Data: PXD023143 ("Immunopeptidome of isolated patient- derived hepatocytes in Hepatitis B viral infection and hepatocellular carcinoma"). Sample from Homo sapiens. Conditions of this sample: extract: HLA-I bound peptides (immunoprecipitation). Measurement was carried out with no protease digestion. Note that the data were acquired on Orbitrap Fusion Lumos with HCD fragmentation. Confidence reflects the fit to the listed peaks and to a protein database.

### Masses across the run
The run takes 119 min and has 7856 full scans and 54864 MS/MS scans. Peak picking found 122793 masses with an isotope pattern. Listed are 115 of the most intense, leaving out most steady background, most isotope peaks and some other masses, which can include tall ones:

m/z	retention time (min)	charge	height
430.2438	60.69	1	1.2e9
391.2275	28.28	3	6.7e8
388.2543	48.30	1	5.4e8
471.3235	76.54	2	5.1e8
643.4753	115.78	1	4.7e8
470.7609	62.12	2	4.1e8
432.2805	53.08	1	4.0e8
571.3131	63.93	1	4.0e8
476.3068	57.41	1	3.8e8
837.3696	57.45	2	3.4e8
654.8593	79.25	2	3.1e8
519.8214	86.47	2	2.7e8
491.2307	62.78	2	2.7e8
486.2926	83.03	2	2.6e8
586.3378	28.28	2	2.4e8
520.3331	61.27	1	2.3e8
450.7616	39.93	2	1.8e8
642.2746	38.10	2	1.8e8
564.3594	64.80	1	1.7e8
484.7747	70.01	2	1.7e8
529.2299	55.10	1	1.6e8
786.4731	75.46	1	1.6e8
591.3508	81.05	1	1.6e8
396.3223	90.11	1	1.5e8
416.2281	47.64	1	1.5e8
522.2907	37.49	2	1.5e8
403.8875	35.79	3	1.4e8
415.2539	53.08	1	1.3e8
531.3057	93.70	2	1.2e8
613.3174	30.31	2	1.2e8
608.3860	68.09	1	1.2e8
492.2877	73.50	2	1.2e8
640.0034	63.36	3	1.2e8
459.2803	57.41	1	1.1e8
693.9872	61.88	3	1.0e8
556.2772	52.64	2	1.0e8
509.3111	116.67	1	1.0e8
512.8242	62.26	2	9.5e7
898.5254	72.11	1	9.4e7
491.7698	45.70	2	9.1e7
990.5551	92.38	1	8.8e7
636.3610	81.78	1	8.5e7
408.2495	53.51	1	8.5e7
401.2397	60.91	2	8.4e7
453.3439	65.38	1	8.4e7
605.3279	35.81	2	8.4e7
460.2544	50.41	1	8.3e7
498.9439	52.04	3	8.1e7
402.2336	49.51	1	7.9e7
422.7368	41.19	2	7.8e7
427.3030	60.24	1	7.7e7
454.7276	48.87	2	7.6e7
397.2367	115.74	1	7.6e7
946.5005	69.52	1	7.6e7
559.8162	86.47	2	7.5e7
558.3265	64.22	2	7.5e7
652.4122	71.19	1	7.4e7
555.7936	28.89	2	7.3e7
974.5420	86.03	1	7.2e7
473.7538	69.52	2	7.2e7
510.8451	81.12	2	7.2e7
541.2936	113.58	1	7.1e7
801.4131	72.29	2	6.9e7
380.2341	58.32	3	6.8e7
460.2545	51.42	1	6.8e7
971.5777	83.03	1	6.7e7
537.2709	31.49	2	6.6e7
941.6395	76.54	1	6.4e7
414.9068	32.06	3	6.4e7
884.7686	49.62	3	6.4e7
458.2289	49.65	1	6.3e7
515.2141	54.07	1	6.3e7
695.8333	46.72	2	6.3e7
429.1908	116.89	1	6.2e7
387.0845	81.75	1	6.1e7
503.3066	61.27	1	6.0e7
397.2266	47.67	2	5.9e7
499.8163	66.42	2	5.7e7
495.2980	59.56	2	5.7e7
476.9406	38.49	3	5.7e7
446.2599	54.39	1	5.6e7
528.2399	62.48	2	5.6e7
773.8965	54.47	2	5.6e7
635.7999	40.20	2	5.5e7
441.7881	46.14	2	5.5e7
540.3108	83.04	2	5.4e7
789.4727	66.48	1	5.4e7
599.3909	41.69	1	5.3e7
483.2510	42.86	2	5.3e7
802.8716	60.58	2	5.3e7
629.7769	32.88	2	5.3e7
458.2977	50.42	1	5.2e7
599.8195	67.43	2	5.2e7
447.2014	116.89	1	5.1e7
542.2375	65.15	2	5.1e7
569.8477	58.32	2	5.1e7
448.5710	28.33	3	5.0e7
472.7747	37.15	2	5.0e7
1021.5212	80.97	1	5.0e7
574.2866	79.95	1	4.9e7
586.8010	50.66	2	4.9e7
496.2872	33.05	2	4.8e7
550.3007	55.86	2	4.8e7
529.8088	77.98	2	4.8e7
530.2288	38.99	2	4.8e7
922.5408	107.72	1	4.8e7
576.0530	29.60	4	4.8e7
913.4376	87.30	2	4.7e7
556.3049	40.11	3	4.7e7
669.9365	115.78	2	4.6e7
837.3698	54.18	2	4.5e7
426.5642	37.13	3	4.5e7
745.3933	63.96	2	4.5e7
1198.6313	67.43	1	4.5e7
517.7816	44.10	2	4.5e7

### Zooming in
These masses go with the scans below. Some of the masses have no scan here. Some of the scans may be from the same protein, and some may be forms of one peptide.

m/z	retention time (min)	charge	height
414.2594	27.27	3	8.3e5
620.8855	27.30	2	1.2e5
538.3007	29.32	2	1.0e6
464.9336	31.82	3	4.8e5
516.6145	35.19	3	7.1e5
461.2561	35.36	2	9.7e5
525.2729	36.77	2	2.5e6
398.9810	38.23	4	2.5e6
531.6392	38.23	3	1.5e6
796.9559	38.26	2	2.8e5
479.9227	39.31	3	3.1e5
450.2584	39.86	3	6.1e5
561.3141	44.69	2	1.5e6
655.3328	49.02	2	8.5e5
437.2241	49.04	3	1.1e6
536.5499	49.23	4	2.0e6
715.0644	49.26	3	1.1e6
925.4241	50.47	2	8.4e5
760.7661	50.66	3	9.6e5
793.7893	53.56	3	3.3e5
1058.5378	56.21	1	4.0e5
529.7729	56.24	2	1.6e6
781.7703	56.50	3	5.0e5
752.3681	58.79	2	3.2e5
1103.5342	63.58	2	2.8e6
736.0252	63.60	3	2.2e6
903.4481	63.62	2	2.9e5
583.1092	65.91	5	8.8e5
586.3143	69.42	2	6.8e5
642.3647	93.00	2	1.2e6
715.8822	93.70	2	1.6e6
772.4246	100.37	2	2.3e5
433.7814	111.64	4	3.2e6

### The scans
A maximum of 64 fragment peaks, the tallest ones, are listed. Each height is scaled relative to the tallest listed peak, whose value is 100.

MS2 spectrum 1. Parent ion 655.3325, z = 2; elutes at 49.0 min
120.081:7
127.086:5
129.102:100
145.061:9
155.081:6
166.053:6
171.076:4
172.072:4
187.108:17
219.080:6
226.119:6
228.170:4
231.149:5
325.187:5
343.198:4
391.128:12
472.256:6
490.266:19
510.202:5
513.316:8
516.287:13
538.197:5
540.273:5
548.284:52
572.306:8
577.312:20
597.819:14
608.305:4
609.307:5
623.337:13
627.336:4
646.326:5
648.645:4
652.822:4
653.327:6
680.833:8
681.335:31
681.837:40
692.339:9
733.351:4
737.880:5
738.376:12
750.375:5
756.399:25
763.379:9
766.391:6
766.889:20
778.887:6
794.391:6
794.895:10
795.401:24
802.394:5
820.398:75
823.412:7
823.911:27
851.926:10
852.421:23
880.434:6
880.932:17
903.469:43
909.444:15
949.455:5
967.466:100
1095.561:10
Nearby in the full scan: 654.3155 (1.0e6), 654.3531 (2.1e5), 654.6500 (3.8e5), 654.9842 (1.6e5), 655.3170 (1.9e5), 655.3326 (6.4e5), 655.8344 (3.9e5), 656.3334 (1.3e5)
Call: DVKFGADARALM(ox)
Probability: 99%
Marked peaks:
- y1, 166.053
- y5, 577.312
- y6, 692.339
- y7, 763.379
- y8, 820.398
- y9, 967.466
- y10, 1095.561
- y10^2, 548.284
- y11^2, 597.819
- b3, 343.198
- b4, 490.266
- b7, 733.351
- y5-CH4SO, 513.316
- y8-CH4SO, 756.399
- y8-H2O, 802.394
- y9-CH4SO, 903.469
- y9-H2O, 949.455
- y10-CH4SO^2, 516.287
- b3-H2O, 325.187
- b4-H2O, 472.256
- a2, 187.108
- parent-CH4SO^2, 623.337
- parent-H2O^2, 646.326
- immonium F, 120.081

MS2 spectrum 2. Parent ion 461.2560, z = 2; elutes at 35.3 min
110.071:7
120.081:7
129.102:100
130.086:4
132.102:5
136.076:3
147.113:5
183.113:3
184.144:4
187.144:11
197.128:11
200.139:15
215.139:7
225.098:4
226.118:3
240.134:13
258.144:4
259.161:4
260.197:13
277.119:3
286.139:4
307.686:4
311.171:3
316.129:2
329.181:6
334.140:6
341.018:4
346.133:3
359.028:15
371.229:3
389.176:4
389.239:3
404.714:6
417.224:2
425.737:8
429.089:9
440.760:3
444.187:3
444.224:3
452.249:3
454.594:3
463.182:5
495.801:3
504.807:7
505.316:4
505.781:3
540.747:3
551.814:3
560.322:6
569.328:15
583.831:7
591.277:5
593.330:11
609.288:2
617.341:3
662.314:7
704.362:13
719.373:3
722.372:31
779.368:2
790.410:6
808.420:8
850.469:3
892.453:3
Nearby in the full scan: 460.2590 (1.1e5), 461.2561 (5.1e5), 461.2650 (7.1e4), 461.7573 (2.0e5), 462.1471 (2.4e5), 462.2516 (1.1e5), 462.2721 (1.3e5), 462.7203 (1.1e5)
Call: AKEGFEKI
Probability: 99%
Marked peaks:
- y1, 132.102
- y2, 260.197
- y3, 389.239
- y5, 593.330
- y6, 722.372
- y7, 850.469
- y7^2, 425.737
- b2, 200.139
- b3, 329.181
- b6, 662.314
- b7, 790.410
- y3-H2O, 371.229
- y6-H2O, 704.362
- y7-NH3^2, 417.224
- b2-NH3, 183.113
- b3-H2O, 311.171
- parent-H2O^2, 452.249
- internal-EGF-H2O, 316.129
- internal-EGF, 334.140
- internal-EGFE, 463.182
- immonium F, 120.081

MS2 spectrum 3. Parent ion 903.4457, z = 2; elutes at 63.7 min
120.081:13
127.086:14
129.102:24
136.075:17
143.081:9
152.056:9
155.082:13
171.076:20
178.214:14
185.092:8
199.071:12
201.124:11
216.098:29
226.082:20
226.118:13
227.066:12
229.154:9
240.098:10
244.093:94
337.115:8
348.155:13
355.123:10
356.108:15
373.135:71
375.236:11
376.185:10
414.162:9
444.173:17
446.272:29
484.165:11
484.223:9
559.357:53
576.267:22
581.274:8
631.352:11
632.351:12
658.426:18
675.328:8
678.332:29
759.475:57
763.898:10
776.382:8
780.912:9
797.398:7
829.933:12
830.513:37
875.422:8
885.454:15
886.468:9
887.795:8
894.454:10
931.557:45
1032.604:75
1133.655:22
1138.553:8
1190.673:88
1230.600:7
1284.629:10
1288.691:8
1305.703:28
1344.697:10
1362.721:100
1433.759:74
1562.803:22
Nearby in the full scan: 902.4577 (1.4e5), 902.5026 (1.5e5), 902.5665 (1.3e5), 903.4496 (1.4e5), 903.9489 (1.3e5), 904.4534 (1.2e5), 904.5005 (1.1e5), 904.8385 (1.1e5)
Call: NEEAGDGTTTATVLARSI
Probability: 99%
Marked peaks:
- y3, 375.236
- y4, 446.272
- y5, 559.357
- y6, 658.426
- y7, 759.475
- y8, 830.513
- y9, 931.557
- y10, 1032.604
- y11, 1133.655
- y12, 1190.673
- y13, 1305.703
- y14, 1362.721
- y15, 1433.759
- y16, 1562.803
- b2, 244.093
- b3, 373.135
- b4, 444.173
- y2-H2O, 201.124
- b2-H2O, 226.082
- b2-NH3, 227.066
- b3-H2O, 355.123
- b3-NH3, 356.108
- b5-NH3, 484.165
- a2, 216.098

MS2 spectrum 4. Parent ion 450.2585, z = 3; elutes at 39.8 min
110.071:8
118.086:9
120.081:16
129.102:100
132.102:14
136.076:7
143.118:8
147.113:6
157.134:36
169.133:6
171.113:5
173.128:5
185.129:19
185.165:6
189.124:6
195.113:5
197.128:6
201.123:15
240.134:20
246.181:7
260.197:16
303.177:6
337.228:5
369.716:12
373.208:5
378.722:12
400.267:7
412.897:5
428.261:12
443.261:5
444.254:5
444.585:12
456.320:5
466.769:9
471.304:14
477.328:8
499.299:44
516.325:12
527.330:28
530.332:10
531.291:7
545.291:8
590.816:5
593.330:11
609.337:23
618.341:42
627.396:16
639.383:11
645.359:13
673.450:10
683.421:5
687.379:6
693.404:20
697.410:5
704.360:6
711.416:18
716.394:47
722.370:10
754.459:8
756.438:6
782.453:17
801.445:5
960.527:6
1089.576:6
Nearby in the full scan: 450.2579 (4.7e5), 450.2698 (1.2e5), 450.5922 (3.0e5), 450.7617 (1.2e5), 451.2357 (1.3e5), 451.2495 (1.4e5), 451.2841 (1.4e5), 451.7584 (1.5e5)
Compared with scan 2, the neutral mass is about 427.26 Da heavier. Recurring here: that scan's y1, y2, y5 and y6. Shifted by that mass: that scan's b2 to 627.396 (b6 here), b3 to 756.438 (b7 here), b6 to 1089.576 (b10 here).
Call: ARSIAKEGFEKI
Probability: 99%
Marked peaks:
- y1, 132.102
- y2, 260.197
- y5, 593.330
- y6, 722.370
- b4, 428.261
- b5, 499.299
- b6, 627.396
- b7, 756.438
- b7^2, 378.722
- b9, 960.527
- b10, 1089.576
- b10^2, 545.291
- b11^2, 609.337
- y6-H2O, 704.360
- b7-H2O^2, 369.716
- a4, 400.267
- a5, 471.304
- parent-H2O^3, 444.254
- parent-NH3^3, 444.585
- immonium F, 120.081

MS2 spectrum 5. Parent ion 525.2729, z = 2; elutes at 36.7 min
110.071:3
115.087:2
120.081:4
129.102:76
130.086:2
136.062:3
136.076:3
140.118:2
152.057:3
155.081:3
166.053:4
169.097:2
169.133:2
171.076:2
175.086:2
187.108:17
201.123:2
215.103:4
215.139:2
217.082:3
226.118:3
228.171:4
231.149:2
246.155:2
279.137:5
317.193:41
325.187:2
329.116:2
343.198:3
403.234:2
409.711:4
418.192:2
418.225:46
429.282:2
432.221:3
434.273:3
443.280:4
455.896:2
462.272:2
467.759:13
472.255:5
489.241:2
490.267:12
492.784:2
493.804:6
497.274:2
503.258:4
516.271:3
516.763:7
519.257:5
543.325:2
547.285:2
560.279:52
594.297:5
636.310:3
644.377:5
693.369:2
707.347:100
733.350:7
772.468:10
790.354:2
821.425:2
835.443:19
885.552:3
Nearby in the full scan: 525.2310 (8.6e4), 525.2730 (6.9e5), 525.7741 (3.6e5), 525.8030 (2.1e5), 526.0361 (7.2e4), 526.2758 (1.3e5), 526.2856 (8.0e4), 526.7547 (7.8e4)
Relative to scan 1, this peptide measures about 260.12 Da lighter. Recurring here: that scan's b3, b4 and b7. Shifted by that mass: that scan's y5 to 317.193 (y3 here), y6 to 432.221 (y4 here), y7 to 503.258 (y5 here), y8 to 560.279 (y6 here), y9 to 707.347 (y7 here).
Call: DVKFGADARA
Probability: 99%
Marked peaks:
- y2, 246.155
- y3, 317.193
- y4, 432.221
- y5, 503.258
- y6, 560.279
- y7, 707.347
- y8, 835.443
- y8^2, 418.225
- y9^2, 467.759
- b2, 215.103
- b3, 343.198
- b4, 490.267
- b5, 547.285
- b7, 733.350
- y8-NH3^2, 409.711
- b3-H2O, 325.187
- b4-H2O, 472.255
- a2, 187.108
- a4, 462.272
- parent-H2O^2, 516.271
- parent-NH3^2, 516.763
- internal-VK, 228.171
- immonium F, 120.081

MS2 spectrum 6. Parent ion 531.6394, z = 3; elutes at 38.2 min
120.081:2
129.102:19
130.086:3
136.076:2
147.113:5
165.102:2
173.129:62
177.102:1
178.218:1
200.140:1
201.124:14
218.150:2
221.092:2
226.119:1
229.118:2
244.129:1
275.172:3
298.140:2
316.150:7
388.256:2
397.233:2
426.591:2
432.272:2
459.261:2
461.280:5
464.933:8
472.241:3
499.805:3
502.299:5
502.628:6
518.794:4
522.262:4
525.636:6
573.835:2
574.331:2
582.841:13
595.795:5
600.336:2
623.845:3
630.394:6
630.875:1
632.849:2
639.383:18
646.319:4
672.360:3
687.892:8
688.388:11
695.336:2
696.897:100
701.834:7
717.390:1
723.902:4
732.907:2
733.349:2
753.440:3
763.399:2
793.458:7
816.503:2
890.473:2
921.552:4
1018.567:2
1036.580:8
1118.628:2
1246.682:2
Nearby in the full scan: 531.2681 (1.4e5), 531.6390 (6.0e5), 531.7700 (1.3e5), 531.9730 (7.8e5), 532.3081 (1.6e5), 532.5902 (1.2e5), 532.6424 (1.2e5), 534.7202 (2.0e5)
Call: SIDLKDKYKNIGAK
Probability: 99%
Marked peaks:
- y1, 147.113
- y2, 218.150
- y3, 275.172
- y4, 388.256
- y5, 502.299
- y6, 630.394
- y7, 793.458
- y7^2, 397.233
- y8, 921.552
- y8^2, 461.280
- y9, 1036.580
- y9^2, 518.794
- y10^2, 582.841
- y11^2, 639.383
- y11^3, 426.591
- y12^2, 696.897
- y12^3, 464.933
- y13^2, 753.440
- y13^3, 502.628
- b2, 201.124
- b3, 316.150
- b6, 672.360
- b12^2, 688.388
- b13^2, 723.902
- y1-H2O, 129.102
- y1-NH3, 130.086
- y2-H2O, 200.140
- y9-H2O, 1018.567
- y10-H2O^2, 573.835
- y10-NH3^2, 574.331
- y11-NH3^2, 630.875
- y12-H2O^2, 687.892
- b3-H2O, 298.140
- a2, 173.129
- parent-H2O^3, 525.636
- internal-ID, 229.118
- internal-KD, 244.129
- internal-DLKD, 472.241
- immonium Y, 136.076

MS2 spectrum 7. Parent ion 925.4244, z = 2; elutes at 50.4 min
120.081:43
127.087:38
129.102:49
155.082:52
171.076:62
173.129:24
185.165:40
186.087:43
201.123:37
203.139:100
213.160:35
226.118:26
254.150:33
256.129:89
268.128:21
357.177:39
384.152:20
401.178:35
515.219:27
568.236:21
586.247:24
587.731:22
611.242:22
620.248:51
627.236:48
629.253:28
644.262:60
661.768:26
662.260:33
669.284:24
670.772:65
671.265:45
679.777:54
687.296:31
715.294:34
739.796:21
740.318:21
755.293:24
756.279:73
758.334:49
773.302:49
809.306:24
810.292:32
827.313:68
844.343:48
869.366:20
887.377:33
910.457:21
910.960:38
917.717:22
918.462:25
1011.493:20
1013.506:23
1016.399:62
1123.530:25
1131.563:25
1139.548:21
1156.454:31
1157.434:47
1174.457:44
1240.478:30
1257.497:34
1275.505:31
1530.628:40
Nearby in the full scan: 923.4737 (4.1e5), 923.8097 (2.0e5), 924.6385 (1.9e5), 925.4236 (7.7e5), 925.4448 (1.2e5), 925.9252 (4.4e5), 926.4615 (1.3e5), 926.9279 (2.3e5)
Call: ANNTNEEAGDGTTTATVLA
Probability: 99%
Marked peaks:
- y2, 203.139
- b2, 186.087
- b4, 401.178
- b5, 515.219
- b6, 644.262
- b7, 773.302
- b8, 844.343
- b10, 1016.399
- b12, 1174.457
- b13, 1275.505
- b4-NH3, 384.152
- b6-NH3, 627.236
- b7-H2O, 755.293
- b7-NH3, 756.279
- b8-NH3, 827.313
- b12-H2O, 1156.454
- b12-NH3, 1157.434
- b13-H2O, 1257.497
- b16-H2O, 1530.628

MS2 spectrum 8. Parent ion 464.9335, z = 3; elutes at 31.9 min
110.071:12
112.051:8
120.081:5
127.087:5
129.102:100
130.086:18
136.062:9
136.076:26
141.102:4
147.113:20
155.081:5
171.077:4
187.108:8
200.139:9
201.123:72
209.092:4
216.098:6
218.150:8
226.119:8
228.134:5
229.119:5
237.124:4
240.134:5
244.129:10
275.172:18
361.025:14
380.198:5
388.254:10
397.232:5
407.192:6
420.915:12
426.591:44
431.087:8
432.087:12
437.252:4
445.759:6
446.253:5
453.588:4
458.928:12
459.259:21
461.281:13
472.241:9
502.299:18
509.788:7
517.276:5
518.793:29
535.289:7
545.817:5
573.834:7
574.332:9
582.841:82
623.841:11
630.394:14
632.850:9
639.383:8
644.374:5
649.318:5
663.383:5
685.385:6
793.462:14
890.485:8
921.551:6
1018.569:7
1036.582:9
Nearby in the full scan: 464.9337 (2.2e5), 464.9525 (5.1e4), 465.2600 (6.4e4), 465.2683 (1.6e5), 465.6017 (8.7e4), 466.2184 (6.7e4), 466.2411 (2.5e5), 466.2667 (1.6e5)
Relative to scan 6, this peptide measures about 200.12 Da lighter. Shared peaks include that scan's y7^2, y8, y8^2, y9, y9^2, y10^2, y11^2 and y11^3. Moved by the same mass, divided by the ion's charge: that scan's b6 to 472.241 (b4 here), b13^2 to 623.841 (b11^2 here).
Call: DLKDKYKNIGAK
Probability: 99%
Marked peaks:
- y1, 147.113
- y2, 218.150
- y3, 275.172
- y4, 388.254
- y5, 502.299
- y6, 630.394
- y7, 793.462
- y7^2, 397.232
- y8, 921.551
- y8^2, 461.281
- y9, 1036.582
- y9^2, 518.793
- y10^2, 582.841
- y11^2, 639.383
- y11^3, 426.591
- b2, 229.119
- b4, 472.241
- b7^2, 446.253
- b11^2, 623.841
- y1-H2O, 129.102
- y1-NH3, 130.086
- y2-H2O, 200.139
- y9-H2O, 1018.569
- y9-H2O^2, 509.788
- y10-H2O^2, 573.834
- y10-NH3^2, 574.332
- a2, 201.123
- parent-H2O^3, 458.928
- parent-NH3^3, 459.259
- internal-NI, 228.134
- internal-KD, 244.129
- internal-DKY, 407.192
- internal-KDKY, 535.289
- immonium Y, 136.076

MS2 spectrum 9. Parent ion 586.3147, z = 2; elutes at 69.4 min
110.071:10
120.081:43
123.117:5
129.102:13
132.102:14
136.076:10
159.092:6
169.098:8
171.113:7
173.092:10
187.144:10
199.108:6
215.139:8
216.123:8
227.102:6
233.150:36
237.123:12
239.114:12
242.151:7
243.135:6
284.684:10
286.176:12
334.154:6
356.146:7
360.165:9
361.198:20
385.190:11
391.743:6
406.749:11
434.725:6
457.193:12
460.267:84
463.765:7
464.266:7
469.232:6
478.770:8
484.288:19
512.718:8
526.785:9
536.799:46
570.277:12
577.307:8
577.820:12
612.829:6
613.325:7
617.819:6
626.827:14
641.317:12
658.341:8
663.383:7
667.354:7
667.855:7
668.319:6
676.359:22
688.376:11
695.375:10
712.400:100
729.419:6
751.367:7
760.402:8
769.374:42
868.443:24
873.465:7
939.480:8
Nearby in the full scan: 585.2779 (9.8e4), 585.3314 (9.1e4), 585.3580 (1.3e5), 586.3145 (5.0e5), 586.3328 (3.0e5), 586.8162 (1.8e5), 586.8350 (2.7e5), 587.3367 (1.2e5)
Call: TPEEIAQVATI
Probability: 99%
Marked peaks:
- y1, 132.102
- y2, 233.150
- b2, 199.108
- b4, 457.193
- b5, 570.277
- b6, 641.317
- b7, 769.374
- b8, 868.443
- b9, 939.480
- y2-H2O, 215.139
- y3-H2O, 286.176
- b7-H2O, 751.367
- a2, 171.113
- parent-H2O^2, 577.307
- internal-PEE, 356.146
- internal-PEEI, 469.232
Probable co-eluting peptide: RLVDLDWRV [z=2] - y3 460.267, b4 484.288, y5 688.376, b6 712.400

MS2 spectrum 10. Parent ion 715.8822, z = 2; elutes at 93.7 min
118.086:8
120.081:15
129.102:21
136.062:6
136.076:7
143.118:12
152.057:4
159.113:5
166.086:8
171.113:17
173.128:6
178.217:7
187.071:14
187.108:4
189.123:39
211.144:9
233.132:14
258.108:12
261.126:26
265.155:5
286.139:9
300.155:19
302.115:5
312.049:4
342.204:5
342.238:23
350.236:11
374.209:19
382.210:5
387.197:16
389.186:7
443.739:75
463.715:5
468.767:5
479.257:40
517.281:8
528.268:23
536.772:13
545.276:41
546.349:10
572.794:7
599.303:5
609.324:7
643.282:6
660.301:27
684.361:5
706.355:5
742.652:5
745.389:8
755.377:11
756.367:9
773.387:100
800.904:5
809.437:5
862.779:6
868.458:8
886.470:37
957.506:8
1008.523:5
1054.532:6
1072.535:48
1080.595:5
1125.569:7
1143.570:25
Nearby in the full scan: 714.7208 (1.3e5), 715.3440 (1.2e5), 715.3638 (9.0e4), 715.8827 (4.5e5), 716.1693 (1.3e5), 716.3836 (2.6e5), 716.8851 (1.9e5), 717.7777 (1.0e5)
Call: M(ox)LQGVDLLADAVAV
Probability: 99%
Marked peaks:
- y1, 118.086
- y2, 189.123
- b2, 261.126
- b3, 389.186
- b5, 545.276
- b6, 660.301
- b7, 773.387
- b8, 886.470
- b9, 957.506
- b10, 1072.535
- b11, 1143.570
- y2-H2O, 171.113
- b4-CH4SO, 382.210
- b6-NH3, 643.282
- b7-H2O, 755.377
- b7-NH3, 756.367
- b8-H2O, 868.458
- b10-H2O, 1054.532
- b11-H2O, 1125.569
- a2, 233.132
- a5, 517.281
- a7, 745.389
- internal-AD, 187.071
- internal-ADA, 258.108
- internal-DAV, 286.139
- internal-LAD, 300.155
- internal-DLL, 342.204

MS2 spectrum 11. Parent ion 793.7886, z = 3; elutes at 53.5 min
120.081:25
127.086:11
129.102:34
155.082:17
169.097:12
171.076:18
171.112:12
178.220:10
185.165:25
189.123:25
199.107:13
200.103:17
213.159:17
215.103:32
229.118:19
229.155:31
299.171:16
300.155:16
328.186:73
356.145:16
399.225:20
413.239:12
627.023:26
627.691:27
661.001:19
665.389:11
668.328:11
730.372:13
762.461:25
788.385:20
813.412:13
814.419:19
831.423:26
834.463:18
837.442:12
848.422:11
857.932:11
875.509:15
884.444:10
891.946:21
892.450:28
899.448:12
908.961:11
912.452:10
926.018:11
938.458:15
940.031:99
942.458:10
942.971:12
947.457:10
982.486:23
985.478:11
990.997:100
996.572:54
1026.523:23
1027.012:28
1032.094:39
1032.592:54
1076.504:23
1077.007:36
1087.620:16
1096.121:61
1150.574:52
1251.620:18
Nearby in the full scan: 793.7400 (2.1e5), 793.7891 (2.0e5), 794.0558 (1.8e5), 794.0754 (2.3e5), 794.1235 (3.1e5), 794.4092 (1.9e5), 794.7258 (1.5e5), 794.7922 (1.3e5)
Call: VIAELKKQSKPVTTPEEIAQVA
Probability: 90%
Marked peaks:
- y2, 189.123
- b2, 213.159
- b4, 413.239
- b14^2, 762.461
- b16^2, 875.509
- b17^2, 940.031
- b18^2, 996.572
- b19^2, 1032.094
- b20^2, 1096.121
- y2-H2O, 171.112
- y3-H2O, 299.171
- y3-NH3, 300.155
- a2, 185.165
- internal-PEE, 356.145
- internal-PVTT, 399.225
- internal-PEEIAQ, 668.328
- b19^2 iso1, 1032.592

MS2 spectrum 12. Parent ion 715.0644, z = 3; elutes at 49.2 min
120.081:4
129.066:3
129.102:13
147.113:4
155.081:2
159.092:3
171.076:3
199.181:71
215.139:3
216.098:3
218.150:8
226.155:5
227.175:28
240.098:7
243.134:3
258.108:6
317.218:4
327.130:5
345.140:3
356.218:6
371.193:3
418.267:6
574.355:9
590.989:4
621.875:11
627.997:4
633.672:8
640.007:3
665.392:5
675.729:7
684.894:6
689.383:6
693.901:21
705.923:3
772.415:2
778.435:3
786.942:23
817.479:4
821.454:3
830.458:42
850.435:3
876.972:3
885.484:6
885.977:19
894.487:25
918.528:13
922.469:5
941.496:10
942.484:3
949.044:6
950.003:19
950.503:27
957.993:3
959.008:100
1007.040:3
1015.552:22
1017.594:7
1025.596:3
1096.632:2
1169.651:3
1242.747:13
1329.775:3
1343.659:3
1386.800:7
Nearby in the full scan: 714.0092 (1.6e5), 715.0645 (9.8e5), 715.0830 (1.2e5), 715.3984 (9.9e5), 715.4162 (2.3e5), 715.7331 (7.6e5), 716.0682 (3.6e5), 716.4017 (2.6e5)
Call: IIEQSWGSPKVTKDGVTVAK
Probability: 99%
Marked peaks:
- y1, 147.113
- y2, 218.150
- y3, 317.218
- y4, 418.267
- y6, 574.355
- y7, 689.383
- y8, 817.479
- y9, 918.528
- y10, 1017.594
- y12, 1242.747
- y12^2, 621.875
- y13, 1329.775
- y13^2, 665.392
- y14, 1386.800
- y14^2, 693.901
- y15^2, 786.942
- y16^2, 830.458
- y17^2, 894.487
- y18^2, 959.008
- y19^2, 1015.552
- b2, 227.175
- b3, 356.218
- y1-H2O, 129.102
- y14-H2O^2, 684.894
- y15-NH3^2, 778.435
- y16-H2O^2, 821.454
- y17-H2O^2, 885.484
- y17-NH3^2, 885.977
- y18-H2O^2, 950.003
- y18-NH3^2, 950.503
- y19-NH3^2, 1007.040
- a2, 199.181
- internal-IE-CO, 215.139
- internal-QS, 216.098
- internal-PK, 226.155
- internal-EQ-H2O, 240.098
- internal-IE, 243.134
- internal-EQ, 258.108
- internal-EQS-H2O, 327.130
- internal-EQS, 345.140
- internal-IEQ, 371.193
- immonium W, 159.092

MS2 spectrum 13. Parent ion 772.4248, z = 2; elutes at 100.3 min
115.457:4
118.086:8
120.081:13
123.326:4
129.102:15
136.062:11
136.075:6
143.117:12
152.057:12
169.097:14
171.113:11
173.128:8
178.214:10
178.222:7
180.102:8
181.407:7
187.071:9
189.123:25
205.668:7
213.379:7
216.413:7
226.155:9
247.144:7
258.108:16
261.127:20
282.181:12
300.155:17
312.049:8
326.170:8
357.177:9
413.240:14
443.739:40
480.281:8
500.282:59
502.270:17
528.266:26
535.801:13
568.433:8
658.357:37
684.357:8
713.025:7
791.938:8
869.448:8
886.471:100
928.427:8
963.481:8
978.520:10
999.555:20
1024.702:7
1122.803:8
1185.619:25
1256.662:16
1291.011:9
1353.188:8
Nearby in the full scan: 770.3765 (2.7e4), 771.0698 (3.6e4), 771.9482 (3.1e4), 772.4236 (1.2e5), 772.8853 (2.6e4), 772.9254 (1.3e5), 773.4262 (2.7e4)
Compared with scan 10, this peptide measures about 113.09 Da heavier. Recurring here: scan 10's y1 and y2. Shifted by that mass: that scan's b3 to 502.270 (b4 here), b5 to 658.357 (b6 here), b7 to 886.471 (b8 here), b8 to 999.555 (b9 here), b10 to 1185.619 (b11 here).
Call: LM(ox)LQGVDLLADAVAV
Probability: 99%
Marked peaks:
- y1, 118.086
- y2, 189.123
- b2, 261.127
- b4, 502.270
- b6, 658.357
- b8, 886.471
- b9, 999.555
- b11, 1185.619
- b12, 1256.662
- y2-H2O, 171.113
- b8-NH3, 869.448
- internal-ADA, 258.108
- internal-LAD, 300.155
- internal-ADAV, 357.177
- internal-DLLA, 413.240

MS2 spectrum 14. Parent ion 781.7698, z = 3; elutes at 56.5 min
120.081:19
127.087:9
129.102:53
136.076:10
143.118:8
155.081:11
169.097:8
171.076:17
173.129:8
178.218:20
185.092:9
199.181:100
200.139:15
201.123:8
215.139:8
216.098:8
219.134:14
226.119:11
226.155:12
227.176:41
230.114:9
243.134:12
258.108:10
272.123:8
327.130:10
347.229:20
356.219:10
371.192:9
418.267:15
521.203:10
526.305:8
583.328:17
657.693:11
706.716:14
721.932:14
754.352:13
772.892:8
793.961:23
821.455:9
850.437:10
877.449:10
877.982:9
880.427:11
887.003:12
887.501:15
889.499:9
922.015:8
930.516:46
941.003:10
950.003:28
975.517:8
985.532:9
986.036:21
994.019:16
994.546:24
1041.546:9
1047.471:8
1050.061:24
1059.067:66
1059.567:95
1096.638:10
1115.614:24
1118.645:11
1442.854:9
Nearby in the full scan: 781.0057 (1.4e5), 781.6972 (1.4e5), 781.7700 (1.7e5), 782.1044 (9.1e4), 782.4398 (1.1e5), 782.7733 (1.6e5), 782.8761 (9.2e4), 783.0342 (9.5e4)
Against scan 12, this peptide measures about 200.12 Da heavier. Shared peaks include scan 12's b2 and b3. Shifted by that mass: scan 12's y1 to 347.229 (y3 here), y2 to 418.267 (y4 here), y7 to 889.499 (y9 here), y9 to 1118.645 (y11 here), y12 to 1442.854 (y14 here).
Call: IIEQSWGSPKVTKDGVTVAKSI
Probability: 99%
Marked peaks:
- y2, 219.134
- y3, 347.229
- y4, 418.267
- y9, 889.499
- y11, 1118.645
- y14, 1442.854
- y14^2, 721.932
- y16^2, 793.961
- y17^2, 887.003
- y18^2, 930.516
- y19^2, 994.546
- y20^2, 1059.067
- y21^2, 1115.614
- b2, 227.176
- b3, 356.219
- y2-H2O, 201.123
- y19-H2O^2, 985.532
- y19-NH3^2, 986.036
- y20-H2O^2, 1050.061
- a2, 199.181
- internal-SP, 185.092
- internal-AK, 200.139
- internal-IE-CO, 215.139
- internal-QS, 216.098
- internal-PK, 226.155
- internal-EQ-CO, 230.114
- internal-IE, 243.134
- internal-EQ, 258.108
- internal-DGV, 272.123
- internal-IEQ, 371.192
- y17^2 iso1, 887.501
- y20^2 iso1, 1059.567

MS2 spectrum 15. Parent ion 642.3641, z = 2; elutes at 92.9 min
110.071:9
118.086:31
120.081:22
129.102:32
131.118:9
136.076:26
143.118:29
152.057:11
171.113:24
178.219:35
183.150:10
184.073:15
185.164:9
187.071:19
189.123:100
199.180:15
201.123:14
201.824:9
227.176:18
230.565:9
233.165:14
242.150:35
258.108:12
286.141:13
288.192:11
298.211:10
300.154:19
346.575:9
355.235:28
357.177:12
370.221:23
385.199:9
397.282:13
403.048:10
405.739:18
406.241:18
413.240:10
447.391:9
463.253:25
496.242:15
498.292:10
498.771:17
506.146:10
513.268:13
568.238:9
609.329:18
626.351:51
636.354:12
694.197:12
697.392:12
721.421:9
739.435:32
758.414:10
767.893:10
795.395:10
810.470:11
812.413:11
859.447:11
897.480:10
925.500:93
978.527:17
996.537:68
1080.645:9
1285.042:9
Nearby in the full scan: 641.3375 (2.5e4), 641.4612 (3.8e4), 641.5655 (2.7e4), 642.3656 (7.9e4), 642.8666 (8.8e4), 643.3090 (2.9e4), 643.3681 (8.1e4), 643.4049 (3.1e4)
Relative to scan 10, this peptide measures about 147.04 Da lighter. The peaks in common include scan 10's y1 and y2. Shifted by that mass: scan 10's b3 to 242.150 (b2 here), b6 to 513.268 (b5 here), b7 to 626.351 (b6 here), b8 to 739.435 (b7 here), b9 to 810.470 (b8 here).
Call: LQGVDLLADAVAV
Probability: 99%
Marked peaks:
- y1, 118.086
- y2, 189.123
- y3, 288.192
- b2, 242.150
- b5, 513.268
- b6, 626.351
- b7, 739.435
- b8, 810.470
- b9, 925.500
- b10, 996.537
- y2-H2O, 171.113
- b5-NH3, 496.242
- b6-NH3, 609.329
- b7-H2O, 721.421
- b10-H2O, 978.527
- internal-AD, 187.071
- internal-LL-CO, 199.180
- internal-LL, 227.176
- internal-ADA, 258.108
- internal-DAV, 286.141
- internal-LLA, 298.211
- internal-LAD, 300.154
- internal-ADAV, 357.177
- internal-DLLA, 413.240

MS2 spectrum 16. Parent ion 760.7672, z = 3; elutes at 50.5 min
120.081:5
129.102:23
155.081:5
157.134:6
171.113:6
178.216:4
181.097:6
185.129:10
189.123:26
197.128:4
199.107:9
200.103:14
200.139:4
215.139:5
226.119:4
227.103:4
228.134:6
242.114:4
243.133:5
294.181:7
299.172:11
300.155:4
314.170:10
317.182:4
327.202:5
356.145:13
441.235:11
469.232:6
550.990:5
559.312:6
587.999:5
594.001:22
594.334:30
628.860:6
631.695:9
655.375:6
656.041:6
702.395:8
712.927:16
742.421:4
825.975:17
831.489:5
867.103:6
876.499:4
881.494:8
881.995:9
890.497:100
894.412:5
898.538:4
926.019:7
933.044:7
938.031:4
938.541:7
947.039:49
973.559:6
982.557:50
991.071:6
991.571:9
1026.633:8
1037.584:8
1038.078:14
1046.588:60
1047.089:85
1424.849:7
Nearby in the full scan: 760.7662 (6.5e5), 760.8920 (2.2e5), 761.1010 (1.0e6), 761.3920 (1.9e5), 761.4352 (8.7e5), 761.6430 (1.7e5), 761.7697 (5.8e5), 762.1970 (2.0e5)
Against scan 11, the neutral mass is about 99.06 Da lighter. Recurring here: scan 11's y2. Moved by the same mass, divided by the ion's charge: that scan's b4 to 314.170 (b3 here), b14^2 to 712.927 (b13^2 here), b16^2 to 825.975 (b15^2 here), b17^2 to 890.497 (b16^2 here), b18^2 to 947.039 (b17^2 here).
Call: IAELKKQSKPVTTPEEIAQVA
Probability: 99%
Marked peaks:
- y2, 189.123
- y3, 317.182
- b2, 185.129
- b3, 314.170
- b8, 898.538
- b9, 1026.633
- b13, 1424.849
- b13^2, 712.927
- b15^2, 825.975
- b16^2, 890.497
- b17^2, 947.039
- b18^2, 982.557
- b19^2, 1046.588
- y2-H2O, 171.113
- y3-H2O, 299.172
- y3-NH3, 300.155
- b17-H2O^2, 938.031
- b18-H2O^2, 973.559
- b19-H2O^2, 1037.584
- b19-NH3^2, 1038.078
- a2, 157.134
- internal-TP-H2O, 181.097
- internal-PV, 197.128
- internal-TP, 199.107
- internal-AQ, 200.103
- internal-QV-CO, 200.139
- internal-EL-CO, 215.139
- internal-PE, 227.103
- internal-QV, 228.134
- internal-EL, 243.133
- internal-PEE, 356.145
- internal-PEEI, 469.232
- b17-H2O^2 iso1, 938.541
- b19^2 iso1, 1047.089

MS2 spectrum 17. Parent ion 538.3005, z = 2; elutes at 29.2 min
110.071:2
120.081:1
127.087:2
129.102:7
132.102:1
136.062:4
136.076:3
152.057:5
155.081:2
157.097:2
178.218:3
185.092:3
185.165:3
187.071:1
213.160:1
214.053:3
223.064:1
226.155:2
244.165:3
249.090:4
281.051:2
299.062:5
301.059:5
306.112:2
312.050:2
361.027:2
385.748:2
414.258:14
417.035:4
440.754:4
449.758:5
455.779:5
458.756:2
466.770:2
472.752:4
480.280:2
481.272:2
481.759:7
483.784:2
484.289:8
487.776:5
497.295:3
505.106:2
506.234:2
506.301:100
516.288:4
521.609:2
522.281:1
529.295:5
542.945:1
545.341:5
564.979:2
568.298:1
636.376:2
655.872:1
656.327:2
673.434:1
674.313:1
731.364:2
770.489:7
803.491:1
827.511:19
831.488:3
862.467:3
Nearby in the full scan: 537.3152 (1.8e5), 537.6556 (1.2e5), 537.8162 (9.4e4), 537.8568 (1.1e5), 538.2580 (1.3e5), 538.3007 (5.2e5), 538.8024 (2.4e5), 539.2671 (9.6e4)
Call: TM(ox)GPKGRTVI
Probability: 99%
Marked peaks:
- y1, 132.102
- y5, 545.341
- y6, 673.434
- y7, 770.489
- y7^2, 385.748
- y8, 827.511
- y8^2, 414.258
- y9^2, 487.776
- b2, 249.090
- b3, 306.112
- b9^2, 472.752
- y2-H2O, 213.160
- y9-CH4SO^2, 455.779
- b2-CH4SO, 185.092
- parent-CH4SO^2, 506.301
- parent-H2O^2, 529.295

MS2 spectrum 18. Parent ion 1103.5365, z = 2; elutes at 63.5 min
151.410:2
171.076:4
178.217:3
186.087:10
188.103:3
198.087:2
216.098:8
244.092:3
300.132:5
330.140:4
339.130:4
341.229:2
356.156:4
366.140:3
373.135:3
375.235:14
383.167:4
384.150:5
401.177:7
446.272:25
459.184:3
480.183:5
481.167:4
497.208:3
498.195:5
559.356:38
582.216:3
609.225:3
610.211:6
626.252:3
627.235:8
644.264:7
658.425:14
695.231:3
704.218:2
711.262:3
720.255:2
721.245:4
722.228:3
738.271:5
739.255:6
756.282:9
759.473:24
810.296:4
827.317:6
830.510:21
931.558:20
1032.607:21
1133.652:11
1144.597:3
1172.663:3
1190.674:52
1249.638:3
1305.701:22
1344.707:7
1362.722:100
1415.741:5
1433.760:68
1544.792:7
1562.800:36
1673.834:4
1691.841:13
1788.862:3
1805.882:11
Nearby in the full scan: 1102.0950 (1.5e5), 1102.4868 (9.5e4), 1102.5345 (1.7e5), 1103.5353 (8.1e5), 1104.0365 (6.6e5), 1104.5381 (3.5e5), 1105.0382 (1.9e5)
Against scan 7, this peptide measures about 356.22 Da heavier. Recurring here: that scan's b2, b4 and b6. Shifted by that mass: scan 7's y2 to 559.356 (y5 here).
Call: ANNTNEEAGDGTTTATVLARSI
Probability: 99%
Marked peaks:
- y3, 375.235
- y4, 446.272
- y5, 559.356
- y6, 658.425
- y7, 759.473
- y8, 830.510
- y9, 931.558
- y10, 1032.607
- y11, 1133.652
- y12, 1190.674
- y13, 1305.701
- y14, 1362.722
- y15, 1433.760
- y16, 1562.800
- y17, 1691.841
- y18, 1805.882
- b2, 186.087
- b3, 300.132
- b4, 401.177
- b6, 644.264
- y12-H2O, 1172.663
- y14-H2O, 1344.707
- y15-H2O, 1415.741
- y16-H2O, 1544.792
- y17-H2O, 1673.834
- y18-NH3, 1788.862
- b4-H2O, 383.167
- b4-NH3, 384.150
- b5-H2O, 497.208
- b5-NH3, 498.195
- b6-H2O, 626.252
- b6-NH3, 627.235
- b7-NH3, 756.282
- b8-NH3, 827.317
- internal-NT-CO, 188.103
- internal-NT-H2O, 198.087
- internal-NT, 216.098
- internal-NE, 244.092
- internal-NNT, 330.140
- internal-LAR, 341.229
- internal-NEE, 373.135
- internal-NTNE, 459.184

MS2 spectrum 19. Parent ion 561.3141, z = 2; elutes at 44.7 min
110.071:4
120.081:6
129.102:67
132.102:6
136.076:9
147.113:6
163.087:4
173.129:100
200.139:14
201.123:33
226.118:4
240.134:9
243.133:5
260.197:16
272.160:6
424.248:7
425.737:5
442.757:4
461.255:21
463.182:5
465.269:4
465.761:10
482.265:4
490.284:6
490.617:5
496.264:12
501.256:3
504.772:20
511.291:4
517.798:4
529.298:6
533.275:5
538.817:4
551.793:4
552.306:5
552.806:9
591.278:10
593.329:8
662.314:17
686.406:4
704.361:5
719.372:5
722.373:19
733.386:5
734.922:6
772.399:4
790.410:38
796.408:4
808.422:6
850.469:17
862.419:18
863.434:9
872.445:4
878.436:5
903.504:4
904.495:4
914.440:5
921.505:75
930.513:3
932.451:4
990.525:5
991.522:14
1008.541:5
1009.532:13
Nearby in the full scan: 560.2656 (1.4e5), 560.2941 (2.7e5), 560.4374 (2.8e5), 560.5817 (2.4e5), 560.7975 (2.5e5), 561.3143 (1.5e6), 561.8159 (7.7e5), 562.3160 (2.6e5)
Against scan 2, the neutral mass is about 200.12 Da heavier. The peaks in common include that scan's y1, y2, y5, y6, y7 and y7^2. Shifted by that mass: that scan's b3 to 529.298 (b5 here), b7 to 990.525 (b9 here).
Call: SIAKEGFEKI
Probability: 99%
Marked peaks:
- y1, 132.102
- y2, 260.197
- y5, 593.329
- y6, 722.373
- y7, 850.469
- y7^2, 425.737
- y8, 921.505
- y8^2, 461.255
- y9^2, 517.798
- b2, 201.123
- b3, 272.160
- b5, 529.298
- b7, 733.386
- b9, 990.525
- y6-H2O, 704.361
- b5-H2O, 511.291
- a2, 173.129
- parent-H2O^2, 552.306
- parent-NH3^2, 552.806
- internal-AK, 200.139
- internal-EGFE, 463.182
- immonium F, 120.081

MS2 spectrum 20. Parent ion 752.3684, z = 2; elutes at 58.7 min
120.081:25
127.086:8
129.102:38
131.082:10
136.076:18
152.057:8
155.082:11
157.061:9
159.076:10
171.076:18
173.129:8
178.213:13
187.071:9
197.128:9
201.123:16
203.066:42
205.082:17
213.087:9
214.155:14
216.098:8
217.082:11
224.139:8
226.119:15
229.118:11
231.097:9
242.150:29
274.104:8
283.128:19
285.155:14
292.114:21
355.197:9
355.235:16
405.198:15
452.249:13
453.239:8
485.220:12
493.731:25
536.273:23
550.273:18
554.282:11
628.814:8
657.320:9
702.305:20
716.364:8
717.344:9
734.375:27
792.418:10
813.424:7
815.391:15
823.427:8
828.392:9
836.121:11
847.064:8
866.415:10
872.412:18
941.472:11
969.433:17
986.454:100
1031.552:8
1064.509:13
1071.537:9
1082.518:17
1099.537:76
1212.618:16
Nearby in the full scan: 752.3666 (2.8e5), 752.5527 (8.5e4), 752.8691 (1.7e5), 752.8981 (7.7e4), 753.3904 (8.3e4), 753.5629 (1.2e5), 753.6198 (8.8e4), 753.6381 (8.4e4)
Call: SANGDKEIGNIISDA
Probability: 99%
Marked peaks:
- y2, 205.082
- y3, 292.114
- y4, 405.198
- b2, 159.076
- b7, 702.305
- b8, 815.391
- b9, 872.412
- b10, 986.454
- b10^2, 493.731
- b11, 1099.537
- b11^2, 550.273
- b12, 1212.618
- y2-H2O, 187.071
- y3-H2O, 274.104
- b10-NH3, 969.433
- b10-NH3^2, 485.220
- b11-NH3, 1082.518
- a2, 131.082
- a11, 1071.537
- internal-IS-CO, 173.129
- internal-IS, 201.123
- internal-SD, 203.066
- internal-IGN, 285.155

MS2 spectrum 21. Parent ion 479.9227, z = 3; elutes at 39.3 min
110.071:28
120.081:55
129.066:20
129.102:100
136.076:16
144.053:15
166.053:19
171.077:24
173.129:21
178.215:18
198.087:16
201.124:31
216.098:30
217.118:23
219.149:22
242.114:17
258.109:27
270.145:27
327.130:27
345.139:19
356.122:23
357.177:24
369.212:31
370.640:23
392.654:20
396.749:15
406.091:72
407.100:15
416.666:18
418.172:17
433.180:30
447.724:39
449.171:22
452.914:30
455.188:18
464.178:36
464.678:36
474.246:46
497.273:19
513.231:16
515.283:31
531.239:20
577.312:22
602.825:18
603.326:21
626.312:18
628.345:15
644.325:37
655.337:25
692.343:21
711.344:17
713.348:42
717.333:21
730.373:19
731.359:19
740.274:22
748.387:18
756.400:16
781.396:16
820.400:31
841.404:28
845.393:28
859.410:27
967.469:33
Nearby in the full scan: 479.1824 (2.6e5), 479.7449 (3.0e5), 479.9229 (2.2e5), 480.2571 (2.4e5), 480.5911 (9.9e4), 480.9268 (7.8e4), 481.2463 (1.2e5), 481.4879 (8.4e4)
Relative to scan 1, this peptide measures about 128.10 Da heavier. The peaks in common include that scan's y1, y5, y6, y8 and y9.
Call: KDVKFGADARALM(ox)
Probability: 99%
Marked peaks:
- y1, 166.053
- y5, 577.312
- y6, 692.343
- y8, 820.400
- y9, 967.469
- y12^2, 655.337
- y8-CH4SO, 756.400
- b12-NH3^2, 628.345
- parent-NH3^3, 474.246
- immonium F, 120.081

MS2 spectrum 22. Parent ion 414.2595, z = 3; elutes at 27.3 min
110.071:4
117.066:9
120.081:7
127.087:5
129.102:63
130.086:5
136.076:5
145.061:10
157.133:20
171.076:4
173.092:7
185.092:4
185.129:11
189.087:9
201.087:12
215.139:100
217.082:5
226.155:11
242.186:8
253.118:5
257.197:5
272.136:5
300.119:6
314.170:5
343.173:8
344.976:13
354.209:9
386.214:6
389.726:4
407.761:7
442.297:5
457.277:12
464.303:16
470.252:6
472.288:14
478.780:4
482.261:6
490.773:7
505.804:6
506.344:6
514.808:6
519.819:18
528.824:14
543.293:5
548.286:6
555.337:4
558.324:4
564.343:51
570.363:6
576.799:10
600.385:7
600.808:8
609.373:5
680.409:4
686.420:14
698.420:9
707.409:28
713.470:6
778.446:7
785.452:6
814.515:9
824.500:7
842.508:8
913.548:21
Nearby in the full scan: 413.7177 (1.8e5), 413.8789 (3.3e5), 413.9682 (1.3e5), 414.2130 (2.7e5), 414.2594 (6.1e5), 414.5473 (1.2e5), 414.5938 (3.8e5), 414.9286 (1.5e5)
Call: IAELKKQSKPV
Probability: 99%
Marked peaks:
- y2, 215.139
- y5, 558.324
- y6, 686.420
- y7, 814.515
- y7^2, 407.761
- y8^2, 464.303
- y9^2, 528.824
- y10^2, 564.343
- b2, 185.129
- b3, 314.170
- y9-H2O^2, 519.819
- y10-H2O^2, 555.337
- a2, 157.133
- internal-KKQS, 472.288

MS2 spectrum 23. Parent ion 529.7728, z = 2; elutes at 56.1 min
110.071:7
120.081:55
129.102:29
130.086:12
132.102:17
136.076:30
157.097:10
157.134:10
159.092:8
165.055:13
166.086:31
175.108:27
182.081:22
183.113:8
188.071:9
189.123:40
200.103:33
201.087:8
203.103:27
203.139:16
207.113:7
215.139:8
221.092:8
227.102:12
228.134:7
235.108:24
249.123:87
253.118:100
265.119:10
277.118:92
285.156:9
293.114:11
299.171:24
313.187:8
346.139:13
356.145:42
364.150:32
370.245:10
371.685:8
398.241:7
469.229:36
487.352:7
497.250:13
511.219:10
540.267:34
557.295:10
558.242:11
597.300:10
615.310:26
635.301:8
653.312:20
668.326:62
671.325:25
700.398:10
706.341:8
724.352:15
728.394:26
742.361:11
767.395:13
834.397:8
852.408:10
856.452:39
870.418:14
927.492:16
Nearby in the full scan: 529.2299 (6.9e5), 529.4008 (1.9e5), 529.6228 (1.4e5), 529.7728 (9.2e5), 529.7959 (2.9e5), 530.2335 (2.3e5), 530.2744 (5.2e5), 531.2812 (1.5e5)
Call: TTPEEIAQVA
Probability: 99%
Marked peaks:
- y2, 189.123
- b2, 203.103
- b5, 558.242
- b6, 671.325
- b7, 742.361
- b8, 870.418
- y3-H2O, 299.171
- b6-H2O, 653.312
- b7-H2O, 724.352
- b8-H2O, 852.408
- a2, 175.108

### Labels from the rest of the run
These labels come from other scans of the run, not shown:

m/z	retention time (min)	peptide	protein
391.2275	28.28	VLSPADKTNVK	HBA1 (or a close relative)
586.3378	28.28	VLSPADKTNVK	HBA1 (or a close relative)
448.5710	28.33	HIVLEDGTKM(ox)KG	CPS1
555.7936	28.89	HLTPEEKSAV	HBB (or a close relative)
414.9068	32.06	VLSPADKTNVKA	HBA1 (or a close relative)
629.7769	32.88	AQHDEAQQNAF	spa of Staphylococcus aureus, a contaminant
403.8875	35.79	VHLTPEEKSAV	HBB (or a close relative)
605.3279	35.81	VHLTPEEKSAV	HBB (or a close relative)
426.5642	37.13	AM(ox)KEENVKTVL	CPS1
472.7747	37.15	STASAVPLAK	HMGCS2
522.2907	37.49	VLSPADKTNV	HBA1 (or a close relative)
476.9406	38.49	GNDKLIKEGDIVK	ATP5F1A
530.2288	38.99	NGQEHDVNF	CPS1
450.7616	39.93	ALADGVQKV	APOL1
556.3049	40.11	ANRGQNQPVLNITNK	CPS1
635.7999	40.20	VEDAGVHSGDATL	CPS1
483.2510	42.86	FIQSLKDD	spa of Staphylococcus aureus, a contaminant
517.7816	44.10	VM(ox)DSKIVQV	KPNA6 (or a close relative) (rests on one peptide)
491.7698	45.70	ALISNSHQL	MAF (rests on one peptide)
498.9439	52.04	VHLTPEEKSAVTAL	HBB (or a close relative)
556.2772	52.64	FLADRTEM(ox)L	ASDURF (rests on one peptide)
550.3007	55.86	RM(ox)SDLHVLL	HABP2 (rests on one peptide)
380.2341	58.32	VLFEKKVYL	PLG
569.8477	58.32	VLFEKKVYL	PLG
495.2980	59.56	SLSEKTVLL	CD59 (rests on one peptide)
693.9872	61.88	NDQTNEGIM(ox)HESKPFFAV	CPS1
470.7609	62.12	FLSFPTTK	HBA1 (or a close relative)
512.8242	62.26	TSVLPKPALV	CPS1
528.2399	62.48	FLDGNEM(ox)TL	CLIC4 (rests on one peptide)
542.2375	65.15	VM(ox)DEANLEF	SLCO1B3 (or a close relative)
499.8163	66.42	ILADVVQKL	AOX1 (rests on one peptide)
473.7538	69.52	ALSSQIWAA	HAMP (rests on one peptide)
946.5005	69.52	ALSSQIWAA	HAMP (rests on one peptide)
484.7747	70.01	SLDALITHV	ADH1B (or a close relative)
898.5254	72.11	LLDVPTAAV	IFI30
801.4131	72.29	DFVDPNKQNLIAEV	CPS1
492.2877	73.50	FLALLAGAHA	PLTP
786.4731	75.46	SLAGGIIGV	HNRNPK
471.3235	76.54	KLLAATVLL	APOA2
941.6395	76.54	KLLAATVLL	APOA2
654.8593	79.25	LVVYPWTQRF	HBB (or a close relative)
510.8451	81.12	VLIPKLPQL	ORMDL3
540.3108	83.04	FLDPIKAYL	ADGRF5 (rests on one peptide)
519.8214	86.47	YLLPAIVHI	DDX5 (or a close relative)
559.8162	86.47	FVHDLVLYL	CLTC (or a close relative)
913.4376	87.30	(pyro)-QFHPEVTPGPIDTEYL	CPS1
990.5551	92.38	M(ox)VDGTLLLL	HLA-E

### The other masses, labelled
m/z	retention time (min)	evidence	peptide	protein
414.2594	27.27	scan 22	IAELKKQSKPV	HSPD1
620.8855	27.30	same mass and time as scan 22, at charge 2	IAELKKQSKPV	HSPD1
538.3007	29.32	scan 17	TM(ox)GPKGRTVI	HSPD1
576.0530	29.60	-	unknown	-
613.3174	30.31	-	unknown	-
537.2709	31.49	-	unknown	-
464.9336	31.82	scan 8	DLKDKYKNIGAK	HSPD1
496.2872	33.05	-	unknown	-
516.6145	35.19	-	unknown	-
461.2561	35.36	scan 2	AKEGFEKI	HSPD1
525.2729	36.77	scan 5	DVKFGADARA	HSPD1
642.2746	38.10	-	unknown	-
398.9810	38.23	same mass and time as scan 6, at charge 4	SIDLKDKYKNIGAK	HSPD1
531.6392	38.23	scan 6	SIDLKDKYKNIGAK	HSPD1
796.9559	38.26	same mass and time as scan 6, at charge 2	SIDLKDKYKNIGAK	HSPD1
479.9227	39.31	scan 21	KDVKFGADARALM(ox)	HSPD1
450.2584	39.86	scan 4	ARSIAKEGFEKI	HSPD1
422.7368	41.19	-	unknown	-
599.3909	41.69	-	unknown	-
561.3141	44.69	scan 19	SIAKEGFEKI	HSPD1
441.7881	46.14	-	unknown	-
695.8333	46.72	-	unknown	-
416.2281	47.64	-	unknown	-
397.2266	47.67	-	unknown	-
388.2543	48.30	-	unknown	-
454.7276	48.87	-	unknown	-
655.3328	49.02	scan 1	DVKFGADARALM(ox)	HSPD1
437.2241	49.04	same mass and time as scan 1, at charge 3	DVKFGADARALM(ox)	HSPD1
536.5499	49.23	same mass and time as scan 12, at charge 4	IIEQSWGSPKVTKDGVTVAK	HSPD1
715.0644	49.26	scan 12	IIEQSWGSPKVTKDGVTVAK	HSPD1
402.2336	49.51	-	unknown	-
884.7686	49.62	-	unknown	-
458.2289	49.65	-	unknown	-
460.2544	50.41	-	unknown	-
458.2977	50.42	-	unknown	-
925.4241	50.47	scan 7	ANNTNEEAGDGTTTATVLA	HSPD1
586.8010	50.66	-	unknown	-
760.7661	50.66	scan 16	IAELKKQSKPVTTPEEIAQVA	HSPD1
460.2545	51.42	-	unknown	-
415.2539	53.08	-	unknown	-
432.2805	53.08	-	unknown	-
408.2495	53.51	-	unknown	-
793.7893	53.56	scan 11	VIAELKKQSKPVTTPEEIAQVA	HSPD1
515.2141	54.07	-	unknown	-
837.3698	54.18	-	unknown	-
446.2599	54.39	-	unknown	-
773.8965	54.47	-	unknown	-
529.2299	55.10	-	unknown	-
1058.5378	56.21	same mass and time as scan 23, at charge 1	TTPEEIAQVA	HSPD1
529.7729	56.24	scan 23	TTPEEIAQVA	HSPD1
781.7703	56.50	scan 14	IIEQSWGSPKVTKDGVTVAKSI	HSPD1
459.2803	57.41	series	probably an ethoxylated polymer, in a series with steps of C2H4O	-
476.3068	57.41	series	probably an ethoxylated polymer, in a series with steps of C2H4O	-
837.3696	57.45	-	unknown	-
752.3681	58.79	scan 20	SANGDKEIGNIISDA	HSPD1
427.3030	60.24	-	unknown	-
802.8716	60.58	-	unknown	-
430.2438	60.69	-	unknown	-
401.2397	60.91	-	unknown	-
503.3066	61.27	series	probably an ethoxylated polymer, in a series with steps of C2H4O	-
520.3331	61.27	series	probably an ethoxylated polymer, in a series with steps of C2H4O	-
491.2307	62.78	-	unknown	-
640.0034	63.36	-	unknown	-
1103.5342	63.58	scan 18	ANNTNEEAGDGTTTATVLARSI	HSPD1
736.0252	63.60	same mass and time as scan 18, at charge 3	ANNTNEEAGDGTTTATVLARSI	HSPD1
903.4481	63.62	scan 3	NEEAGDGTTTATVLARSI	HSPD1
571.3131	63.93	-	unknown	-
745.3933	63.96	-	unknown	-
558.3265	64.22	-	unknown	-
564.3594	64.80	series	probably an ethoxylated polymer, in a series with steps of C2H4O	-
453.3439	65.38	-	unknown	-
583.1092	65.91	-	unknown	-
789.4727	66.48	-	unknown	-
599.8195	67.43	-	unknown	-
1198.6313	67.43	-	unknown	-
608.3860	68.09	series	probably an ethoxylated polymer, in a series with steps of C2H4O	-
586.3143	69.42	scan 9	TPEEIAQVATI	HSPD1
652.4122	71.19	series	probably an ethoxylated polymer, in a series with steps of C2H4O	-
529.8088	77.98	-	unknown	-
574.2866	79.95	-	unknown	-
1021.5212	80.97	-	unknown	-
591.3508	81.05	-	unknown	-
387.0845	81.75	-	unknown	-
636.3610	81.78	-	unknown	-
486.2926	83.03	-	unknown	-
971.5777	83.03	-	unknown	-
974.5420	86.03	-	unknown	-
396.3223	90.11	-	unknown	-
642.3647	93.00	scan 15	LQGVDLLADAVAV	HSPD1
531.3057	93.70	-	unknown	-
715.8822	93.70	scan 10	M(ox)LQGVDLLADAVAV	HSPD1
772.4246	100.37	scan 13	LM(ox)LQGVDLLADAVAV	HSPD1
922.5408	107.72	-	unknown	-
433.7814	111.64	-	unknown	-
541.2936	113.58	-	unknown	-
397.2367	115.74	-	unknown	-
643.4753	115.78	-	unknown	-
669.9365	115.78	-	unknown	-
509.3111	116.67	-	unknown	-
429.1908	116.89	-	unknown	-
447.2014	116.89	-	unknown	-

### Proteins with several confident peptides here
- Scans 1, 2, 3, 4, 5, 6, 7, 8, 9, 10, 11, 12, 13, 14, 15, 16, 17, 18, 19, 20, 21, 22 and 23: 23 peptides of 60 kDa heat shock protein, mitochondrial (HSPD1, P10809). These scans cover residues 28-96, 102-131 and 151-189 of its 573 residues.